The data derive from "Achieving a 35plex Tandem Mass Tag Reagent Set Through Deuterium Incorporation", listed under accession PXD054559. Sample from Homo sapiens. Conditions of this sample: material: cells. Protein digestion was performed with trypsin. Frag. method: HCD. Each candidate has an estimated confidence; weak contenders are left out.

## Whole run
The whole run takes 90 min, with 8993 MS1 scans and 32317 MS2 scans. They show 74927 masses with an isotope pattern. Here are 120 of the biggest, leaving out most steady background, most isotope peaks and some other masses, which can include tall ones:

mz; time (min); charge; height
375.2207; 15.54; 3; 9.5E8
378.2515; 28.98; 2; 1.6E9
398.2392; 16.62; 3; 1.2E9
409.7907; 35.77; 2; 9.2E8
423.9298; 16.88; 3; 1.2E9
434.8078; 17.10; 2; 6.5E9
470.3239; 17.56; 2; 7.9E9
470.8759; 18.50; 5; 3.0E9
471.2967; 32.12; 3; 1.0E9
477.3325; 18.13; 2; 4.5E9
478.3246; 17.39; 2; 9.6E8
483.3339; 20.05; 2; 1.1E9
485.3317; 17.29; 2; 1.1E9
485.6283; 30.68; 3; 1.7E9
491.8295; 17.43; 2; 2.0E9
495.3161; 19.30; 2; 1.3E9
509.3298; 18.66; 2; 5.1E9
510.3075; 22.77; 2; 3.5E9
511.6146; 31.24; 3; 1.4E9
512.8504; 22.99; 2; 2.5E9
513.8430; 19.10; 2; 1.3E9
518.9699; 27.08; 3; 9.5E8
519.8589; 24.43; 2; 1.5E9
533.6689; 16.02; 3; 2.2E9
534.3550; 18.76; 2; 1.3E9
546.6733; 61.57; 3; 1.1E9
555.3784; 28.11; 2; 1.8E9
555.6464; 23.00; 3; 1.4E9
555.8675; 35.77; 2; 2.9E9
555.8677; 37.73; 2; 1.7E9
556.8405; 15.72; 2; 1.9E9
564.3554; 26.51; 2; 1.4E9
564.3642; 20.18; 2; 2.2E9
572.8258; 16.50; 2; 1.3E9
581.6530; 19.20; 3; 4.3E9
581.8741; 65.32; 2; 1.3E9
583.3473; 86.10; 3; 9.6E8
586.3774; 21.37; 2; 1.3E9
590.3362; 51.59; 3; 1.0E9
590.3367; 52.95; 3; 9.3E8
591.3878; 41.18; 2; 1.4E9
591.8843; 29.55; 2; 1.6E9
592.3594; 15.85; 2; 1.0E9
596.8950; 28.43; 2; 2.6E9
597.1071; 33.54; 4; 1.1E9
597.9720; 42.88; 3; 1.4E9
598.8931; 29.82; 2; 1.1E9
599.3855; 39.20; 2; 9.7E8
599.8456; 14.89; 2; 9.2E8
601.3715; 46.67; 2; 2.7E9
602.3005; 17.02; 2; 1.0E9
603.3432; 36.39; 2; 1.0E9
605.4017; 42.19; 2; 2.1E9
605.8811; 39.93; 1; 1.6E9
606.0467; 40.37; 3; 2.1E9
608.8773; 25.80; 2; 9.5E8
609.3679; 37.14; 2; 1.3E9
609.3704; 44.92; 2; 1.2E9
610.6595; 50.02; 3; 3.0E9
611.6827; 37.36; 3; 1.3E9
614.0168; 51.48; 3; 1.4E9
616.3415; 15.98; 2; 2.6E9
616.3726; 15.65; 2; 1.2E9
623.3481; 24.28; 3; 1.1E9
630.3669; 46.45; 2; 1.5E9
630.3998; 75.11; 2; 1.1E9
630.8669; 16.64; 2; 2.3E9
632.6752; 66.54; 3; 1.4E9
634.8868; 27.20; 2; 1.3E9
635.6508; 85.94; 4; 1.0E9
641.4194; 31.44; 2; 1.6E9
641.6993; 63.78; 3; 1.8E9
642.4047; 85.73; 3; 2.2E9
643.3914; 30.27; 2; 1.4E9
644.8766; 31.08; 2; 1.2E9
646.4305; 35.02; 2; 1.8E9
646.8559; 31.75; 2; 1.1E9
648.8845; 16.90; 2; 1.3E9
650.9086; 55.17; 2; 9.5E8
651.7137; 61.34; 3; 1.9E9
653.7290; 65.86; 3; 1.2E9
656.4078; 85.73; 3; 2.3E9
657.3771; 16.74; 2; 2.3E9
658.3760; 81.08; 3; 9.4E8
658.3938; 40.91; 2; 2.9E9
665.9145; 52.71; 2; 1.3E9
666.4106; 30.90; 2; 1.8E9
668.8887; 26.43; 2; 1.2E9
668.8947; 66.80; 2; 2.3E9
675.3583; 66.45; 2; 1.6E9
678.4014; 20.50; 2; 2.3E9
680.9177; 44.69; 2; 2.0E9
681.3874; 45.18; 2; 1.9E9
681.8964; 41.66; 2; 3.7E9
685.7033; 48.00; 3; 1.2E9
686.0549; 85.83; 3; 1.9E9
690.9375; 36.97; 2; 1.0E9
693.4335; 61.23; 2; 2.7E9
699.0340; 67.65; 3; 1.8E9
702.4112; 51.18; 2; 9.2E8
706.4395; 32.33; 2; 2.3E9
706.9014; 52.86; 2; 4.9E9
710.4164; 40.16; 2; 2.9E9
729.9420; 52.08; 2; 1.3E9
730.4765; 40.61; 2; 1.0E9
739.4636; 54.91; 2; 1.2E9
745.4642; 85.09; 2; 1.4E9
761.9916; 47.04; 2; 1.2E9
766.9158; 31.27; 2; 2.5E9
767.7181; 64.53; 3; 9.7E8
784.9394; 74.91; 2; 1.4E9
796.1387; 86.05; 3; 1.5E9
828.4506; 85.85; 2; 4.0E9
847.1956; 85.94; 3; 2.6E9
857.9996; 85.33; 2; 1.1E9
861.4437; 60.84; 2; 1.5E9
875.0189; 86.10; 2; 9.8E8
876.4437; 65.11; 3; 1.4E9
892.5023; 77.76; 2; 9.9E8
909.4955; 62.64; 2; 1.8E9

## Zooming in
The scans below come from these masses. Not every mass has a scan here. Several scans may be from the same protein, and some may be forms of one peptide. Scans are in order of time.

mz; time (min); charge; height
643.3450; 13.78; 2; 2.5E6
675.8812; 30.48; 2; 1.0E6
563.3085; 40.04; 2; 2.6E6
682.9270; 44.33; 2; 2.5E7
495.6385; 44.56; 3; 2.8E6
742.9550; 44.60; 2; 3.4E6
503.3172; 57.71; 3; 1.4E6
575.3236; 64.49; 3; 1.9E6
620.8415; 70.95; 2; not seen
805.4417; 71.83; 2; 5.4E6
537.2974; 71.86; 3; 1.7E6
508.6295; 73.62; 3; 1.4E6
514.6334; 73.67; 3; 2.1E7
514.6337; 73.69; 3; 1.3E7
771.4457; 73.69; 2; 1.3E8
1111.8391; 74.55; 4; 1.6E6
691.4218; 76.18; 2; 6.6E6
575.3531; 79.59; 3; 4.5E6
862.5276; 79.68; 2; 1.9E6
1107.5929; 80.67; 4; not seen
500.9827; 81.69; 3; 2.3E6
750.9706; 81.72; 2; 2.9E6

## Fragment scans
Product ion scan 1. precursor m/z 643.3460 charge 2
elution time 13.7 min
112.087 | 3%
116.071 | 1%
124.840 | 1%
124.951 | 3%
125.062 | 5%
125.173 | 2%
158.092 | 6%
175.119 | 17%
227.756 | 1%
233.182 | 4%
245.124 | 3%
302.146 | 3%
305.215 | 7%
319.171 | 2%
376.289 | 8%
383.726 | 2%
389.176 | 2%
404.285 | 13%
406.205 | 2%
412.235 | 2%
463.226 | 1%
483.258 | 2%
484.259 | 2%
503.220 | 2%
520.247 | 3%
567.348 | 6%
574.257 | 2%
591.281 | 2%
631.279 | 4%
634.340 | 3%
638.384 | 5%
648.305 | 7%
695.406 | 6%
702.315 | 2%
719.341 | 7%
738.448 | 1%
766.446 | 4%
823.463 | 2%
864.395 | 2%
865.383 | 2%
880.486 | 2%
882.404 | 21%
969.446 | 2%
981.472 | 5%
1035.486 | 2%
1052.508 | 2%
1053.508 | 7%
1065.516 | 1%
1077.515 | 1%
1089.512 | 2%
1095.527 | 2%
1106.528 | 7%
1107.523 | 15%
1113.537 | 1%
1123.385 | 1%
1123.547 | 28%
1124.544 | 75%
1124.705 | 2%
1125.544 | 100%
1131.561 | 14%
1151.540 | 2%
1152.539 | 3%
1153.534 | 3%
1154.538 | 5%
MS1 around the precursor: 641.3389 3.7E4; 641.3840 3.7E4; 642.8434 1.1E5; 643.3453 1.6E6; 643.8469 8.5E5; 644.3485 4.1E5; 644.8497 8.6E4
ID: (tmtpro)-VYAGAGGSGSR
Chance of being right: 0.99
From: Keratin, type I cytoskeletal 18 (KRT18, P05783) (or a close relative)
Fragment ions:
ion	m/z
immonium R-NH3	112.09
y_1-NH3	158.09
y_1	175.12
y_2-NH3	245.12
y_3-NH3	302.15
tag ion	305.22
y_3	319.17
a_1	376.29
y_4-NH3	389.18
b_1	404.29
y_4	406.21
y_5	463.23
y_6-NH3	503.22
y_6	520.25
b_2	567.35
y_7-NH3	574.26
y_7	591.28
y_8-NH3	631.28
parent-H2O++	634.34
b_3	638.38
y_8	648.31
b_4	695.41
y_9-NH3	702.32
y_9	719.34
a_5	738.45
b_5	766.45
b_6	823.46
y_10-H2O	864.40
y_10-NH3	865.38
b_7	880.49
y_10	882.40

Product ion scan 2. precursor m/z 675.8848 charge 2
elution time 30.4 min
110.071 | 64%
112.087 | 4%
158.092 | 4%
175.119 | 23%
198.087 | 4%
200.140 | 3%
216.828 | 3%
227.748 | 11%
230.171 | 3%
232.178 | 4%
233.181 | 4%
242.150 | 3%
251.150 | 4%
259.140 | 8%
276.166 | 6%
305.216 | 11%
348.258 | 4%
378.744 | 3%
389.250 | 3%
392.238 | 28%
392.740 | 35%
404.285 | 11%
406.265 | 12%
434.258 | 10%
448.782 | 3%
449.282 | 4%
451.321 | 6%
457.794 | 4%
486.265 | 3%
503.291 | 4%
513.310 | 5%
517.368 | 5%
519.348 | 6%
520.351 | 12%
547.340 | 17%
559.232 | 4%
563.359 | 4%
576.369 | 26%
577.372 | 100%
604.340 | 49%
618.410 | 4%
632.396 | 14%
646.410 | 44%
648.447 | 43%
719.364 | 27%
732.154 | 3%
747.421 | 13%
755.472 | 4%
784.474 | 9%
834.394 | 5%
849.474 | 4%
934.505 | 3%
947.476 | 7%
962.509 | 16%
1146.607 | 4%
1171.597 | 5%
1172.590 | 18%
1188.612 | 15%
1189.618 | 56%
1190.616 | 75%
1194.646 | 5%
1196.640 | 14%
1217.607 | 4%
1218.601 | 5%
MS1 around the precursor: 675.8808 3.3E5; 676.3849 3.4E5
ID: (tmtpro)-VIDDTNITR
Chance of being right: 0.99
From: Keratin, type I cytoskeletal 18 (KRT18, P05783) (or a close relative)
Fragment ions:
ion	m/z
immonium R-NH3	112.09
y_1-NH3	158.09
y_1	175.12
y_2-NH3	259.14
y_2	276.17
tag ion	305.22
y_3	389.25
b_1	404.29
y_4-NH3	486.27
y_4	503.29
b_2	517.37
y_5	604.34
b_3	632.40
y_6	719.36
b_4	747.42
y_7	834.39
y_8	947.48
b_6	962.51

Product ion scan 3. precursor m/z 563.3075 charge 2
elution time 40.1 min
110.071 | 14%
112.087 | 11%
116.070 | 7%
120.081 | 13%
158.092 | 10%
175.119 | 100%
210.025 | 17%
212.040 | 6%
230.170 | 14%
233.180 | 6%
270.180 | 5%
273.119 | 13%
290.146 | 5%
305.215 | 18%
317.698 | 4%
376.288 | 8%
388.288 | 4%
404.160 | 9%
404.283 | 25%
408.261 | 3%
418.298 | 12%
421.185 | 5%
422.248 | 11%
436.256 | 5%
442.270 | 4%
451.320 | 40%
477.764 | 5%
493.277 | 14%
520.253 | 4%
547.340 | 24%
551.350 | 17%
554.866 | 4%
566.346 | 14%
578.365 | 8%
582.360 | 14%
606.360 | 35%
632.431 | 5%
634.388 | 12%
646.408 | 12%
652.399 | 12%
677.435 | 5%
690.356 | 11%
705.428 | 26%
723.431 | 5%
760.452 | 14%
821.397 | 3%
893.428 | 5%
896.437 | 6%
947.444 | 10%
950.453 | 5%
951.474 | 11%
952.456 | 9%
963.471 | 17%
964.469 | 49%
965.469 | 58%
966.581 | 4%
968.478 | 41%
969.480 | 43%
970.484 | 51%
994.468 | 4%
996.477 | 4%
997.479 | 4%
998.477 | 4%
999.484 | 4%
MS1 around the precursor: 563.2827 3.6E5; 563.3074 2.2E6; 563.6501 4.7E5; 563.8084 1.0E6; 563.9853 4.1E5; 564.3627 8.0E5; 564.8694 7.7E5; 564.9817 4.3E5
ID: (tmtpro)-MGLVMDR
Chance of being right: 0.99
From: Heterogeneous nuclear ribonucleoprotein M (HNRNPM, P52272)
Fragment ions:
ion	m/z
immonium R-NH3	112.09
y_1-NH3	158.09
y_1	175.12
int. GLV	270.18
y_2-NH3	273.12
y_2	290.15
tag ion	305.22
y_3-NH3	404.16
a_1	408.26
y_3	421.19
b_1	436.26
b_2	493.28
y_4	520.25
a_3	578.37
b_3	606.36
a_4	677.44
y_6	690.36
b_4	705.43

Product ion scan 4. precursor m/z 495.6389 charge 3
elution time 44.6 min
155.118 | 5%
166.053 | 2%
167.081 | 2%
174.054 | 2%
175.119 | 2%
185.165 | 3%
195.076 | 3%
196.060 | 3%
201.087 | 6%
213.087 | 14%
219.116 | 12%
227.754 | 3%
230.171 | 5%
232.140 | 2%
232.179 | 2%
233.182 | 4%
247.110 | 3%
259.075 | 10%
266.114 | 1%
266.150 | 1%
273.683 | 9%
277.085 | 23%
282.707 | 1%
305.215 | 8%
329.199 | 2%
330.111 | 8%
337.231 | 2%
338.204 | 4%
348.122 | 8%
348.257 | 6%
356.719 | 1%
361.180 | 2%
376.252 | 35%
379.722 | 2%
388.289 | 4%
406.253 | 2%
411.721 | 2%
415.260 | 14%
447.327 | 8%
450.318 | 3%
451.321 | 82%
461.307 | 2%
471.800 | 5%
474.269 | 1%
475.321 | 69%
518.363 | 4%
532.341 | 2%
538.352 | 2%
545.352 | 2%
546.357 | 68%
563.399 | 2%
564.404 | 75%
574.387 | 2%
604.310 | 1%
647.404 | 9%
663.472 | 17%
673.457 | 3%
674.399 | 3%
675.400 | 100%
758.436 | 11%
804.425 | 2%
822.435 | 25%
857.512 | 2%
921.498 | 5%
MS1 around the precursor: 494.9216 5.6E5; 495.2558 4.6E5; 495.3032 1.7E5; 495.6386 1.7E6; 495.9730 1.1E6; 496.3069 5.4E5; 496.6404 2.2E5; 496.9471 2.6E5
ID: (tmtpro)-AVAEM(ox)VLK(tmtpro)
Chance of being right: 0.99
From: FAD-dependent oxidoreductase domain-containing protein 1 (FOXRED1, Q96CU9)
Fragment ions:
ion	m/z
int. AE	201.09
int. M(ox)V-CO	219.12
int. M(ox)V	247.11
int. EM(ox)-H2O	259.08
int. EM(ox)	277.09
y_2++	282.71
tag ion	305.22
int. AEM(ox)-H2O	330.11
int. AEM(ox)	348.12
a_1	348.26
b_1	376.25
a_2	447.33
y_1	451.32
b_2	475.32
a_3	518.36
b_3	546.36
y_2	564.40
a_4	647.40
y_3	663.47
b_4	675.40
b_5-CH4SO	758.44
b_5-H2O	804.43
b_5	822.44
b_6-CH4SO	857.51
b_6	921.50

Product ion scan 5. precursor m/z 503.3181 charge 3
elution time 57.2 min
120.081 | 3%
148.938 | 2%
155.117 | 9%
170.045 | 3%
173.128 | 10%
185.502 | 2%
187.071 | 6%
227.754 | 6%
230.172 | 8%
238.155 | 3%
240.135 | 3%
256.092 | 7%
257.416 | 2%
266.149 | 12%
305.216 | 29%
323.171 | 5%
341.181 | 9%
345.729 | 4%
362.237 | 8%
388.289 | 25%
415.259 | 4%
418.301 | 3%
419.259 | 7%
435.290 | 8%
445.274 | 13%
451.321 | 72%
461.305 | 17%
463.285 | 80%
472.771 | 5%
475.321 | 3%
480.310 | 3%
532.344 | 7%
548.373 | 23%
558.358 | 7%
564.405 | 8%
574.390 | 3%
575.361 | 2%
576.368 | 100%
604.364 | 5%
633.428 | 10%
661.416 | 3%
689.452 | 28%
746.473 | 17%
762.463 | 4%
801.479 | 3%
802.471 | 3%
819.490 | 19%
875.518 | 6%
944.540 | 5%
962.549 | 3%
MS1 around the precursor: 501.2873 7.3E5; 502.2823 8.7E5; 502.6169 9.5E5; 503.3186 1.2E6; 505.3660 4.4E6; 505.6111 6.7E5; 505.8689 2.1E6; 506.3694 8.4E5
ID: (tmtpro)-GTLLGES(-h2o)LK(tmtpro)
Chance of being right: 0.90
From: TIP41-like protein (TIPRL, O75663)
Fragment ions:
ion	m/z
int. GE	187.07
int. GES(-h2o)	256.09
tag ion	305.22
b_1	362.24
a_2	435.29
b_2-H2O	445.27
y_1	451.32
b_2	463.29
a_3	548.37
b_3-H2O	558.36
y_2	564.41
b_3	576.37
y_3	633.43
b_4	689.45
b_5	746.47
y_4	762.46
y_5-H2O	801.48
y_5-NH3	802.47
y_5	819.49
b_6	875.52
b_7	944.54

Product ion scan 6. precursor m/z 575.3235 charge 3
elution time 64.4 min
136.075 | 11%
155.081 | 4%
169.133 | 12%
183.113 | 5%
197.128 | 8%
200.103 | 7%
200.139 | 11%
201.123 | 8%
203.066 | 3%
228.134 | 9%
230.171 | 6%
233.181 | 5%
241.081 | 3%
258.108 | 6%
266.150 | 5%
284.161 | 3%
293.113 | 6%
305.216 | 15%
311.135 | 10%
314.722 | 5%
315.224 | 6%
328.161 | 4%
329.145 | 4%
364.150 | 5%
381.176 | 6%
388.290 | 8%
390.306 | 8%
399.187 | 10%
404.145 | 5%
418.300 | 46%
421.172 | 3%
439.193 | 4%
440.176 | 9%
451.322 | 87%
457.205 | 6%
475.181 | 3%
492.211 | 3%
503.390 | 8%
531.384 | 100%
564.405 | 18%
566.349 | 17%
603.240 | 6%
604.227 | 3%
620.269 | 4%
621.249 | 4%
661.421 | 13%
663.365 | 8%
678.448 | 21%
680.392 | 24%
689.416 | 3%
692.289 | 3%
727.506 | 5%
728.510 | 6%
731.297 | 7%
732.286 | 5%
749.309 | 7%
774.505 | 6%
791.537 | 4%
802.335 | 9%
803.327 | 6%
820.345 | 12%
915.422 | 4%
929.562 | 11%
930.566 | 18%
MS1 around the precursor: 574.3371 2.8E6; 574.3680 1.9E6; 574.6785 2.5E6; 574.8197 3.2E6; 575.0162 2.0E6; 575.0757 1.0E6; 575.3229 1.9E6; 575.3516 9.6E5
ID: QAQEYEALLNIK(tmtpro)
Chance of being right: 0.99
From: Keratin, type I cytoskeletal 18 (KRT18, P05783) (or a close relative)
Fragment ions:
ion	m/z
immonium Y	136.08
b_2	200.10
tag ion	305.22
b_3-NH3	311.14
b_3	328.16
int. AQE	329.15
int. YEA	364.15
int. QEY	421.17
b_4-H2O	439.19
b_4-NH3	440.18
y_1	451.32
b_4	457.21
int. AQEY	492.21
y_2	564.41
b_5-NH3	603.24
b_5	620.27
y_3-NH3	661.42
y_3	678.45
b_6-H2O	731.30
b_6-NH3	732.29
b_6	749.31
y_4-NH3	774.51
y_4	791.54
b_7-H2O	802.34
b_7-NH3	803.33
b_7	820.35
b_8-H2O	915.42

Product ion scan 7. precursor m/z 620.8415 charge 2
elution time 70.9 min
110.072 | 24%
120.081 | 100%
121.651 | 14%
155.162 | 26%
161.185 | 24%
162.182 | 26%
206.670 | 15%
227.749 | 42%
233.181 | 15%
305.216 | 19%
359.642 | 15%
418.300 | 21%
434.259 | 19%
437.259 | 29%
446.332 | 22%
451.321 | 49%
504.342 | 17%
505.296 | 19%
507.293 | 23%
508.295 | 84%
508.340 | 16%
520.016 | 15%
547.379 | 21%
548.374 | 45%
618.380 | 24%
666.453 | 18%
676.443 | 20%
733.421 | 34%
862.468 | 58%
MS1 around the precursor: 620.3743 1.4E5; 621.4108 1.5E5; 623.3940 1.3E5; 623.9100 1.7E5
ID: no peptide assigned

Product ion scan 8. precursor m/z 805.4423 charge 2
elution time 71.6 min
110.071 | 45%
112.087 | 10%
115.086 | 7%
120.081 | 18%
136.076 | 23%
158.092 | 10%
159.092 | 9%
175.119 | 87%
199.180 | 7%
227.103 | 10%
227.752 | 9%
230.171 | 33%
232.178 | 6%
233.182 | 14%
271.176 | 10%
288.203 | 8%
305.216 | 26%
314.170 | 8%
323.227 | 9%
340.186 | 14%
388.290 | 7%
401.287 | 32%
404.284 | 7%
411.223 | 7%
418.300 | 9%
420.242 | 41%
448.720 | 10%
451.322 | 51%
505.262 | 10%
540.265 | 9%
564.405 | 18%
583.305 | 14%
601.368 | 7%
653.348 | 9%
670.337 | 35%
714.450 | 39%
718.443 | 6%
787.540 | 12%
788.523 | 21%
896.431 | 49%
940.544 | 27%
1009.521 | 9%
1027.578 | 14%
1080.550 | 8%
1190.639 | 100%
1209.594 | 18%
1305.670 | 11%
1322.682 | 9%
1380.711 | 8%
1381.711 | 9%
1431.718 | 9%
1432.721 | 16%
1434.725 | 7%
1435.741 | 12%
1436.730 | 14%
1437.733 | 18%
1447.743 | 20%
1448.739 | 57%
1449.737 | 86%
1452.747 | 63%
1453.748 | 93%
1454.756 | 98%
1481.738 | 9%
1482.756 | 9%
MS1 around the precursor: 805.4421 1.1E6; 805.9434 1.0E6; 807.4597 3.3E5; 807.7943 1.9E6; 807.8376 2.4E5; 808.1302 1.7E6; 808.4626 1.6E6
ID: (tmtpro)-DYSPELAELIR
Chance of being right: 0.99
From: Serine/threonine-protein kinase Nek4 (NEK4, P51957)
Fragment ions:
ion	m/z
immonium R-NH3	112.09
immonium Y	136.08
y_1-NH3	158.09
y_1	175.12
y_2-NH3	271.18
y_2	288.20
tag ion	305.22
int. ELA	314.17
int. PEL	340.19
y_3	401.29
int. PELA	411.22
b_1	420.24
int. PELAE	540.27
b_2	583.31
y_5	601.37
int. PELAEL	653.35
b_3	670.34
y_6	714.45
b_5	896.43
y_8	940.54
b_6	1009.52
y_9	1027.58
b_7	1080.55
y_10	1190.64
b_8	1209.59
b_9	1322.68

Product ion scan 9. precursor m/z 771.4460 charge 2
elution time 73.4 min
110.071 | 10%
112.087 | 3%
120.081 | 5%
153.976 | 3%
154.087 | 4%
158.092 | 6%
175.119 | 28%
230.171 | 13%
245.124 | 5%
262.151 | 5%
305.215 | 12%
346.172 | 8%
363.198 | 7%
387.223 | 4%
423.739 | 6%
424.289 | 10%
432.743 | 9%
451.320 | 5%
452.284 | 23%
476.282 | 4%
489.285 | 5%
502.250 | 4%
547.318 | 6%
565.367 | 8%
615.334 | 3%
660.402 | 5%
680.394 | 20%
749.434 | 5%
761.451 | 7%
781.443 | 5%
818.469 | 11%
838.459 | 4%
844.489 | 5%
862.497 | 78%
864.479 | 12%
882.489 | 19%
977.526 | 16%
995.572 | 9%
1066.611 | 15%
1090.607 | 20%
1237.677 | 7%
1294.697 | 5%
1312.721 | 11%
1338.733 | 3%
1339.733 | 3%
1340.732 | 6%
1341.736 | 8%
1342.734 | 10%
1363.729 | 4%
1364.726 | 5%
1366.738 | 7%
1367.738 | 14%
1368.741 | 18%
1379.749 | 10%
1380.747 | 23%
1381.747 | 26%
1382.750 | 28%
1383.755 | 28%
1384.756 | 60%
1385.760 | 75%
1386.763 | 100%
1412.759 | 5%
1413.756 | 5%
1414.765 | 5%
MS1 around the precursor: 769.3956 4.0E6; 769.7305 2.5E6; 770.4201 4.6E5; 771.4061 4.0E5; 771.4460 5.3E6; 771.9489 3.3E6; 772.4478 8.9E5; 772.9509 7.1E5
ID: (tmtpro)-FIDTTLAITSR
Chance of being right: 0.99
From: Mitochondrial import inner membrane translocase subunit Tim8 B (TIMM8B, Q9Y5J9)
Fragment ions:
ion	m/z
immonium R-NH3	112.09
immonium F	120.08
y_1-NH3	158.09
y_1	175.12
y_2-NH3	245.12
y_2	262.15
tag ion	305.22
y_3-NH3	346.17
y_3	363.20
int. TTLA	387.22
a_1	424.29
b_1	452.28
y_4	476.28
y_5	547.32
b_2	565.37
y_6	660.40
b_3	680.39
y_7	761.45
b_4	781.44
y_8-H2O	844.49
y_8	862.50
b_5-H2O	864.48
b_5	882.49
y_9	977.53
b_6	995.57
b_7	1066.61
y_10	1090.61

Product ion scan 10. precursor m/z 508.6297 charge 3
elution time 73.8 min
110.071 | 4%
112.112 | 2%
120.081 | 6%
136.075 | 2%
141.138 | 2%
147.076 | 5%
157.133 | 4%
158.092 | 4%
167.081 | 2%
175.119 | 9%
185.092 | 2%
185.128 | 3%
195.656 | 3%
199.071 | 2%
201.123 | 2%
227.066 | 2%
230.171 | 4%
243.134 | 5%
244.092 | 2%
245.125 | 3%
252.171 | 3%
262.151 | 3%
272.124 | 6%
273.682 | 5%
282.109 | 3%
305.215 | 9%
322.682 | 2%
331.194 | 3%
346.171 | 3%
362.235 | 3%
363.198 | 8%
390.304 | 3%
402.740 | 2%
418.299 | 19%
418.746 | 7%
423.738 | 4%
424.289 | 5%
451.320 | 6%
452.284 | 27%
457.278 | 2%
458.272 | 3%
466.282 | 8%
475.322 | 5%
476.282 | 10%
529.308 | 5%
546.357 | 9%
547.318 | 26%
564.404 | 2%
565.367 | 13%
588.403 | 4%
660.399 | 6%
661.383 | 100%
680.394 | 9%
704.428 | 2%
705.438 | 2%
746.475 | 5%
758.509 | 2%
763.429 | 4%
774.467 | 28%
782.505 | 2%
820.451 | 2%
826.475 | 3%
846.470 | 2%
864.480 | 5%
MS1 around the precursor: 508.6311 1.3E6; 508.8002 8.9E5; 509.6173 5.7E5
Relative to scan 9, this peptide measures about 18.01 Da lighter. Shared peaks include scan 9's b_2, b_3, y_1, y_2, y_3, y_4, y_5 and y_6. Shifted by that mass: scan 9's b_4 to 763.43, b_5 to 864.48.
ID: (tmtpro)-FIDT(-h2o)TLAITSR
Chance of being right: 0.60
Lower-ranked matches: (tmtpro)-FIDTT(-h2o)LAITSR [0.30]
Too few site-determining ions to place the modification firmly.
From: Mitochondrial import inner membrane translocase subunit Tim8 B (TIMM8B, Q9Y5J9)
Fragment ions for the leading candidate:
ion	m/z
immonium F	120.08
y_1-NH3	158.09
y_1	175.12
y_2-NH3	245.13
y_2	262.15
tag ion	305.22
y_3-NH3	346.17
y_3	363.20
a_1	424.29
b_1	452.28
y_4-H2O	458.27
y_4	476.28
y_5-H2O	529.31
y_5	547.32
b_2	565.37
y_6	660.40
b_3	680.39
b_4	763.43
y_8-H2O	826.48
b_5-H2O	846.47
b_5	864.48

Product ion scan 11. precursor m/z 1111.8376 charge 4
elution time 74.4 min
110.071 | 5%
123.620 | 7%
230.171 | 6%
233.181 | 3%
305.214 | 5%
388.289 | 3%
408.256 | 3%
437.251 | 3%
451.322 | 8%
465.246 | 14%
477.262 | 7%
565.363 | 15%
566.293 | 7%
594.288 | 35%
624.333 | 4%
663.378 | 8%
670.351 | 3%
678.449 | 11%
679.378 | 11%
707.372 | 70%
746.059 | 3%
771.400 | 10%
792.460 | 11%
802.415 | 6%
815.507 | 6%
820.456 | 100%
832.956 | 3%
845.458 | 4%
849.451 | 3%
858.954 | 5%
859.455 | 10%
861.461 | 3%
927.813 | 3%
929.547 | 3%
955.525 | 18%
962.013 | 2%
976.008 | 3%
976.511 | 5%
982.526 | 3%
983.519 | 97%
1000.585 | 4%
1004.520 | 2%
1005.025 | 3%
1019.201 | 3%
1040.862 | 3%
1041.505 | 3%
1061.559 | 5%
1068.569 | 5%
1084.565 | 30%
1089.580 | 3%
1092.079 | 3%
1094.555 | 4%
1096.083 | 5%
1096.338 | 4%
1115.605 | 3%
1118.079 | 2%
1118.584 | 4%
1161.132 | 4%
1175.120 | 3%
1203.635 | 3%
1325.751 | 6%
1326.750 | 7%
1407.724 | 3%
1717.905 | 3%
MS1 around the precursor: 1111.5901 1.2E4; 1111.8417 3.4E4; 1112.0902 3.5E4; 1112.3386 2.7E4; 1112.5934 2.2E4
ID: (tmtpro)-GDFFPPERPQQLPHGLGGIGM(ox)GLGPGGQPIDANHLNK(tmtpro) selected as M+1
Chance of being right: 0.95
From: Heterogeneous nuclear ribonucleoprotein M (HNRNPM, P52272)
Fragment ions:
ion	m/z
immonium H	110.07
tag ion	305.21
y_4++	408.26
y_1	451.32
b_2	477.26
y_2	565.36
b_3	624.33
y_9++	663.38
y_3	678.45
b_4	771.40
b_11++	802.42
y_4	815.51
y_13++	832.96
b_12++	858.95
b_12++ isotope	859.46
y_14++	861.46
y_5	929.55
b_14++	976.01
b_14++ isotope	976.51
y_6	1000.59
b_15++	1004.52
b_15++ isotope	1005.03
b_17++	1089.58
b_7	1094.56
y_19-H2O++	1096.08
y_7	1115.61
b_18++	1118.08
b_18++ isotope	1118.58
y_9	1325.75
y_9 isotope	1326.75

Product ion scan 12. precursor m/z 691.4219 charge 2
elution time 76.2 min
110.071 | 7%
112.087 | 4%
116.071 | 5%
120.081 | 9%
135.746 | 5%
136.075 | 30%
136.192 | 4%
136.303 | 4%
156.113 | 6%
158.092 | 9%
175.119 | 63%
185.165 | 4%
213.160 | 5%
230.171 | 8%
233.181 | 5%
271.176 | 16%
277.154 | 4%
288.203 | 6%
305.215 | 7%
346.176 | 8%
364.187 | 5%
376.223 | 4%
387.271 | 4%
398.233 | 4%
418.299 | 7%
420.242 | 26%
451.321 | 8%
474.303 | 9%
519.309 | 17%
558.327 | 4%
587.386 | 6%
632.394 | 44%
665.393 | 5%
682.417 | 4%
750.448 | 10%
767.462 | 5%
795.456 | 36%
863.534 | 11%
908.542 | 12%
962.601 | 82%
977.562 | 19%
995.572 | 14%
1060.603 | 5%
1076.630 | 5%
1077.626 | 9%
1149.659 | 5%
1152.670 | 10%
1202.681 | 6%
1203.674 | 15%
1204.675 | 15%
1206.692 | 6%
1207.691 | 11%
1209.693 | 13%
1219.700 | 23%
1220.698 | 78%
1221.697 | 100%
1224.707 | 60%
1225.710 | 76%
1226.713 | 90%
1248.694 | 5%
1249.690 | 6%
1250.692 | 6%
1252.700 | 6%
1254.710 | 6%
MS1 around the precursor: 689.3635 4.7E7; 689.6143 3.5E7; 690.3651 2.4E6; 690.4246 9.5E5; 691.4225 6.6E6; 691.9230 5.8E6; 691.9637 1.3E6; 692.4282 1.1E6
ID: (tmtpro)-DVLYLSVIR
Chance of being right: 0.99
From: Ceramide transfer protein (CERT1, Q9Y5P4)
Fragment ions:
ion	m/z
immonium R-NH3	112.09
immonium Y	136.08
y_1-NH3	158.09
y_1	175.12
y_2-NH3	271.18
y_2	288.20
tag ion	305.22
int. YLS-H2O	346.18
int. YLS	364.19
int. VLY	376.22
y_3	387.27
b_1	420.24
y_4	474.30
b_2	519.31
y_5	587.39
b_3	632.39
parent-H2O++	682.42
y_6	750.45
a_4	767.46
b_4	795.46
y_7	863.53
b_5	908.54
y_8	962.60
b_6-H2O	977.56
b_6	995.57
b_7-H2O	1076.63

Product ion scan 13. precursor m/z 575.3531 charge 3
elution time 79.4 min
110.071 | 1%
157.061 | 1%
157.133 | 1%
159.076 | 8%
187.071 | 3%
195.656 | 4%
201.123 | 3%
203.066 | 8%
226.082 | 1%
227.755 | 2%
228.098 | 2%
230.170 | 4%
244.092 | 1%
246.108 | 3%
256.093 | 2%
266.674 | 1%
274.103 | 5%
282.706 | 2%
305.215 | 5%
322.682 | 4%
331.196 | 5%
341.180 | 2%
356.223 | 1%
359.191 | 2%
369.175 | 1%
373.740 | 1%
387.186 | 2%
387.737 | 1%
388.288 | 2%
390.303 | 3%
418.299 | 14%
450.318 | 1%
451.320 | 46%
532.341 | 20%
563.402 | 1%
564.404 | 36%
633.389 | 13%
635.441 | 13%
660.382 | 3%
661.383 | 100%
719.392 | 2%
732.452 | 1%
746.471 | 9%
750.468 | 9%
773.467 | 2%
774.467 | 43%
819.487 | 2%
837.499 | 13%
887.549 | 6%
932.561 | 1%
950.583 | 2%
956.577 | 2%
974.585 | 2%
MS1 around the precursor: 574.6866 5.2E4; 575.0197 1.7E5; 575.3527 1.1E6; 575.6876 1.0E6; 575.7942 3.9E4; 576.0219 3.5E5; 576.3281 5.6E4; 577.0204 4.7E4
ID: (tmtpro)-INEILSN(deam)ALK(tmtpro)
Chance of being right: 0.99
From: Heterogeneous nuclear ribonucleoprotein M (HNRNPM, P52272)
Fragment ions:
ion	m/z
int. N(deam)A-CO	159.08
int. N(deam)A	187.07
int. LS	201.12
int. SN(deam)	203.07
int. NE-H2O	226.08
int. NE	244.09
int. SN(deam)A-H2O	256.09
int. SN(deam)A	274.10
y_2++	282.71
tag ion	305.22
int. LSN(deam)A	387.19
a_1	390.30
b_1	418.30
y_1	451.32
b_2	532.34
y_2	564.40
a_3	633.39
y_3	635.44
b_3	661.38
y_4-H2O	732.45
a_4	746.47
y_4	750.47
b_4	774.47
y_5-H2O	819.49
y_5	837.50
b_5	887.55
y_6	950.58
b_6-H2O	956.58
b_6	974.59

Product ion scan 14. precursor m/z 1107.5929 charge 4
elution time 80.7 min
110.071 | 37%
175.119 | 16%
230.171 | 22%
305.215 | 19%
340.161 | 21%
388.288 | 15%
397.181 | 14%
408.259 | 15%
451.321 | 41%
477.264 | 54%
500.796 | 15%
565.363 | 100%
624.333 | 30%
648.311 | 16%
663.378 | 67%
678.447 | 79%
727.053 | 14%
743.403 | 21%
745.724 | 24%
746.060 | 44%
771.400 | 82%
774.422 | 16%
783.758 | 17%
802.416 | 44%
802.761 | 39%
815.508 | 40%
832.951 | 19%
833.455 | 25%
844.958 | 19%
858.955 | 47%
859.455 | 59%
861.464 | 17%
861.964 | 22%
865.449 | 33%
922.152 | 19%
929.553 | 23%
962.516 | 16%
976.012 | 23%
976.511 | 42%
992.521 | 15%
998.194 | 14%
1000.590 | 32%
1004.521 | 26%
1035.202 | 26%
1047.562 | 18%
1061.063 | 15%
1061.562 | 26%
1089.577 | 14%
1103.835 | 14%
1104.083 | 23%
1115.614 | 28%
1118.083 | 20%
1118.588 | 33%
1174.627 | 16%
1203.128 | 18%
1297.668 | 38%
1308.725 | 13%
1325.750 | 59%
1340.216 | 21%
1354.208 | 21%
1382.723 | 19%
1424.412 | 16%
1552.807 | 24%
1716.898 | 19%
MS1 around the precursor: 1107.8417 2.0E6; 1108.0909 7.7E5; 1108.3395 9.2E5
ID: (tmtpro)-GDFFPPERPQQLPHGLGGIGMGLGPGGQPIDANHLNK(tmtpro)
Chance of being right: 0.99
From: Heterogeneous nuclear ribonucleoprotein M (HNRNPM, P52272)
Fragment ions:
ion	m/z
immonium H	110.07
tag ion	305.22
int. PGGQ	340.16
y_4++	408.26
y_1	451.32
b_2	477.26
y_6++	500.80
y_2	565.36
b_3	624.33
int. PIDANH	648.31
y_9++	663.38
y_3	678.45
a_4	743.40
b_18+++	745.72
b_18+++ isotope	746.06
b_4	771.40
b_11++	802.42
y_4	815.51
y_13++	832.95
y_13++ isotope	833.46
b_12++	858.96
b_12++ isotope	859.46
y_14++	861.46
y_14++ isotope	861.96
y_5	929.55
b_14++	976.01
b_14++ isotope	976.51
y_6	1000.59
b_15++	1004.52
b_16++	1061.06
b_16++ isotope	1061.56
b_17++	1089.58
y_7	1115.61
b_18++	1118.08
b_18++ isotope	1118.59
b_19++	1174.63
b_20++	1203.13
y_9-NH3	1308.73
y_9	1325.75
b_12	1716.90

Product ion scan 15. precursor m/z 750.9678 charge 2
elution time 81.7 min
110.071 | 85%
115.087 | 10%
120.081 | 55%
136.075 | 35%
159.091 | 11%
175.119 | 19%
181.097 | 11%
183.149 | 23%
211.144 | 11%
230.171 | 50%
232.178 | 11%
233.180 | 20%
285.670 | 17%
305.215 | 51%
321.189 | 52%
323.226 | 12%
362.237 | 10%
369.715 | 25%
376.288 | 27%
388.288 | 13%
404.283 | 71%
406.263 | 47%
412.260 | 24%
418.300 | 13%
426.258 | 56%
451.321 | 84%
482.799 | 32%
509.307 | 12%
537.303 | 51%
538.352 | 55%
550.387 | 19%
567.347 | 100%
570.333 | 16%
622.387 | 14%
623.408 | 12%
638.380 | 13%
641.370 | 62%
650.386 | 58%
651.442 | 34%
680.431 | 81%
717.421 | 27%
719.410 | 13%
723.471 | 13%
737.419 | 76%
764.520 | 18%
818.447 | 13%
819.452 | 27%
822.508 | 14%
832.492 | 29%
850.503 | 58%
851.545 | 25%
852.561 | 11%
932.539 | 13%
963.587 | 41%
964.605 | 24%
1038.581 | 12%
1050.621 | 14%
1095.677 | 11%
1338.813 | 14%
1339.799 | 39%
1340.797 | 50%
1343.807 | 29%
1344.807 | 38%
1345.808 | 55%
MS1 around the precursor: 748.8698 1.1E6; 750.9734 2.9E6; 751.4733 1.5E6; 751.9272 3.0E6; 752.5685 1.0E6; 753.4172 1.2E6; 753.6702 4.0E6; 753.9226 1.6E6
ID: (tmtpro)-TMLSLLSK(tmtpro)
Chance of being right: 0.99
From: Rab3 GTPase-activating protein non-catalytic subunit (RAB3GAP2, Q9H2M9)
Fragment ions:
ion	m/z
tag ion	305.22
b_1	406.26
y_1	451.32
a_2	509.31
b_2	537.30
y_2	538.35
a_3	622.39
b_3	650.39
y_3	651.44
b_4-H2O	719.41
b_4	737.42
y_4	764.52
a_5	822.51
b_5-H2O	832.49
b_5	850.50
y_5	851.55
b_6	963.59
b_7	1050.62
y_7	1095.68

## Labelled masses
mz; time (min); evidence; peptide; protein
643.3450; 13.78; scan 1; (tmtpro)-VYAGAGGSGSR; KRT18 (or a close relative)
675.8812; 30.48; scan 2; (tmtpro)-VIDDTNITR; KRT18 (or a close relative)
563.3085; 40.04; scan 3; (tmtpro)-MGLVMDR; HNRNPM
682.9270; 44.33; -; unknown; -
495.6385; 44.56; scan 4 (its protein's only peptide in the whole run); (tmtpro)-AVAEM(ox)VLK(tmtpro); FOXRED1 (rests on one peptide)
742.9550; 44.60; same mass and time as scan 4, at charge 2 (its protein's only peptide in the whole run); (tmtpro)-AVAEM(ox)VLK(tmtpro); FOXRED1 (rests on one peptide)
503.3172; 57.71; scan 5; (tmtpro)-GTLLGES(-h2o)LK(tmtpro); TIPRL
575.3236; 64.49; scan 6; QAQEYEALLNIK(tmtpro); KRT18 (or a close relative)
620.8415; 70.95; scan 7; unknown; -
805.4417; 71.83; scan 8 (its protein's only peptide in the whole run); (tmtpro)-DYSPELAELIR; NEK4 (rests on one peptide)
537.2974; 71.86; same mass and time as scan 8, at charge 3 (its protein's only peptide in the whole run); (tmtpro)-DYSPELAELIR; NEK4 (rests on one peptide)
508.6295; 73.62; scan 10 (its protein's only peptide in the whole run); (tmtpro)-FIDT(-h2o)TLAITSR (site uncertain); TIMM8B (rests on one peptide)
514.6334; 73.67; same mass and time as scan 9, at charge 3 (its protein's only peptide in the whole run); (tmtpro)-FIDTTLAITSR; TIMM8B (rests on one peptide)
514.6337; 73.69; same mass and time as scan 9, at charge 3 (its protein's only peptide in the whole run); (tmtpro)-FIDTTLAITSR; TIMM8B (rests on one peptide)
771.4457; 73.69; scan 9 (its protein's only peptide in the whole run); (tmtpro)-FIDTTLAITSR; TIMM8B (rests on one peptide)
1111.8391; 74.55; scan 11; (tmtpro)-GDFFPPERPQQLPHGLGGIGM(ox)GLGPGGQPIDANHLNK(tmtpro) selected as M+1; HNRNPM
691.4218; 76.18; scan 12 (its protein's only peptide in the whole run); (tmtpro)-DVLYLSVIR; CERT1 (rests on one peptide)
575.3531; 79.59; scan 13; (tmtpro)-INEILSN(deam)ALK(tmtpro); HNRNPM
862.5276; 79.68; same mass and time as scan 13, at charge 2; (tmtpro)-INEILSN(deam)ALK(tmtpro); HNRNPM
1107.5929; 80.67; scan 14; (tmtpro)-GDFFPPERPQQLPHGLGGIGMGLGPGGQPIDANHLNK(tmtpro); HNRNPM
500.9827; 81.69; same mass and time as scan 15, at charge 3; (tmtpro)-TMLSLLSK(tmtpro); RAB3GAP2
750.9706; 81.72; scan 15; (tmtpro)-TMLSLLSK(tmtpro); RAB3GAP2

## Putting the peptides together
- Scans 1, 2 and 6: 3 peptides of Keratin, type I cytoskeletal 18 (KRT18, P05783). These scans cover residues 35-45, 188-196 and 359-370 of its 430 residues.
- Scans 3, 11, 13 and 14: 3 peptides of Heterogeneous nuclear ribonucleoprotein M (HNRNPM, P52272). These scans cover residues 286-322, 372-381 and 437-443 of its 730 residues.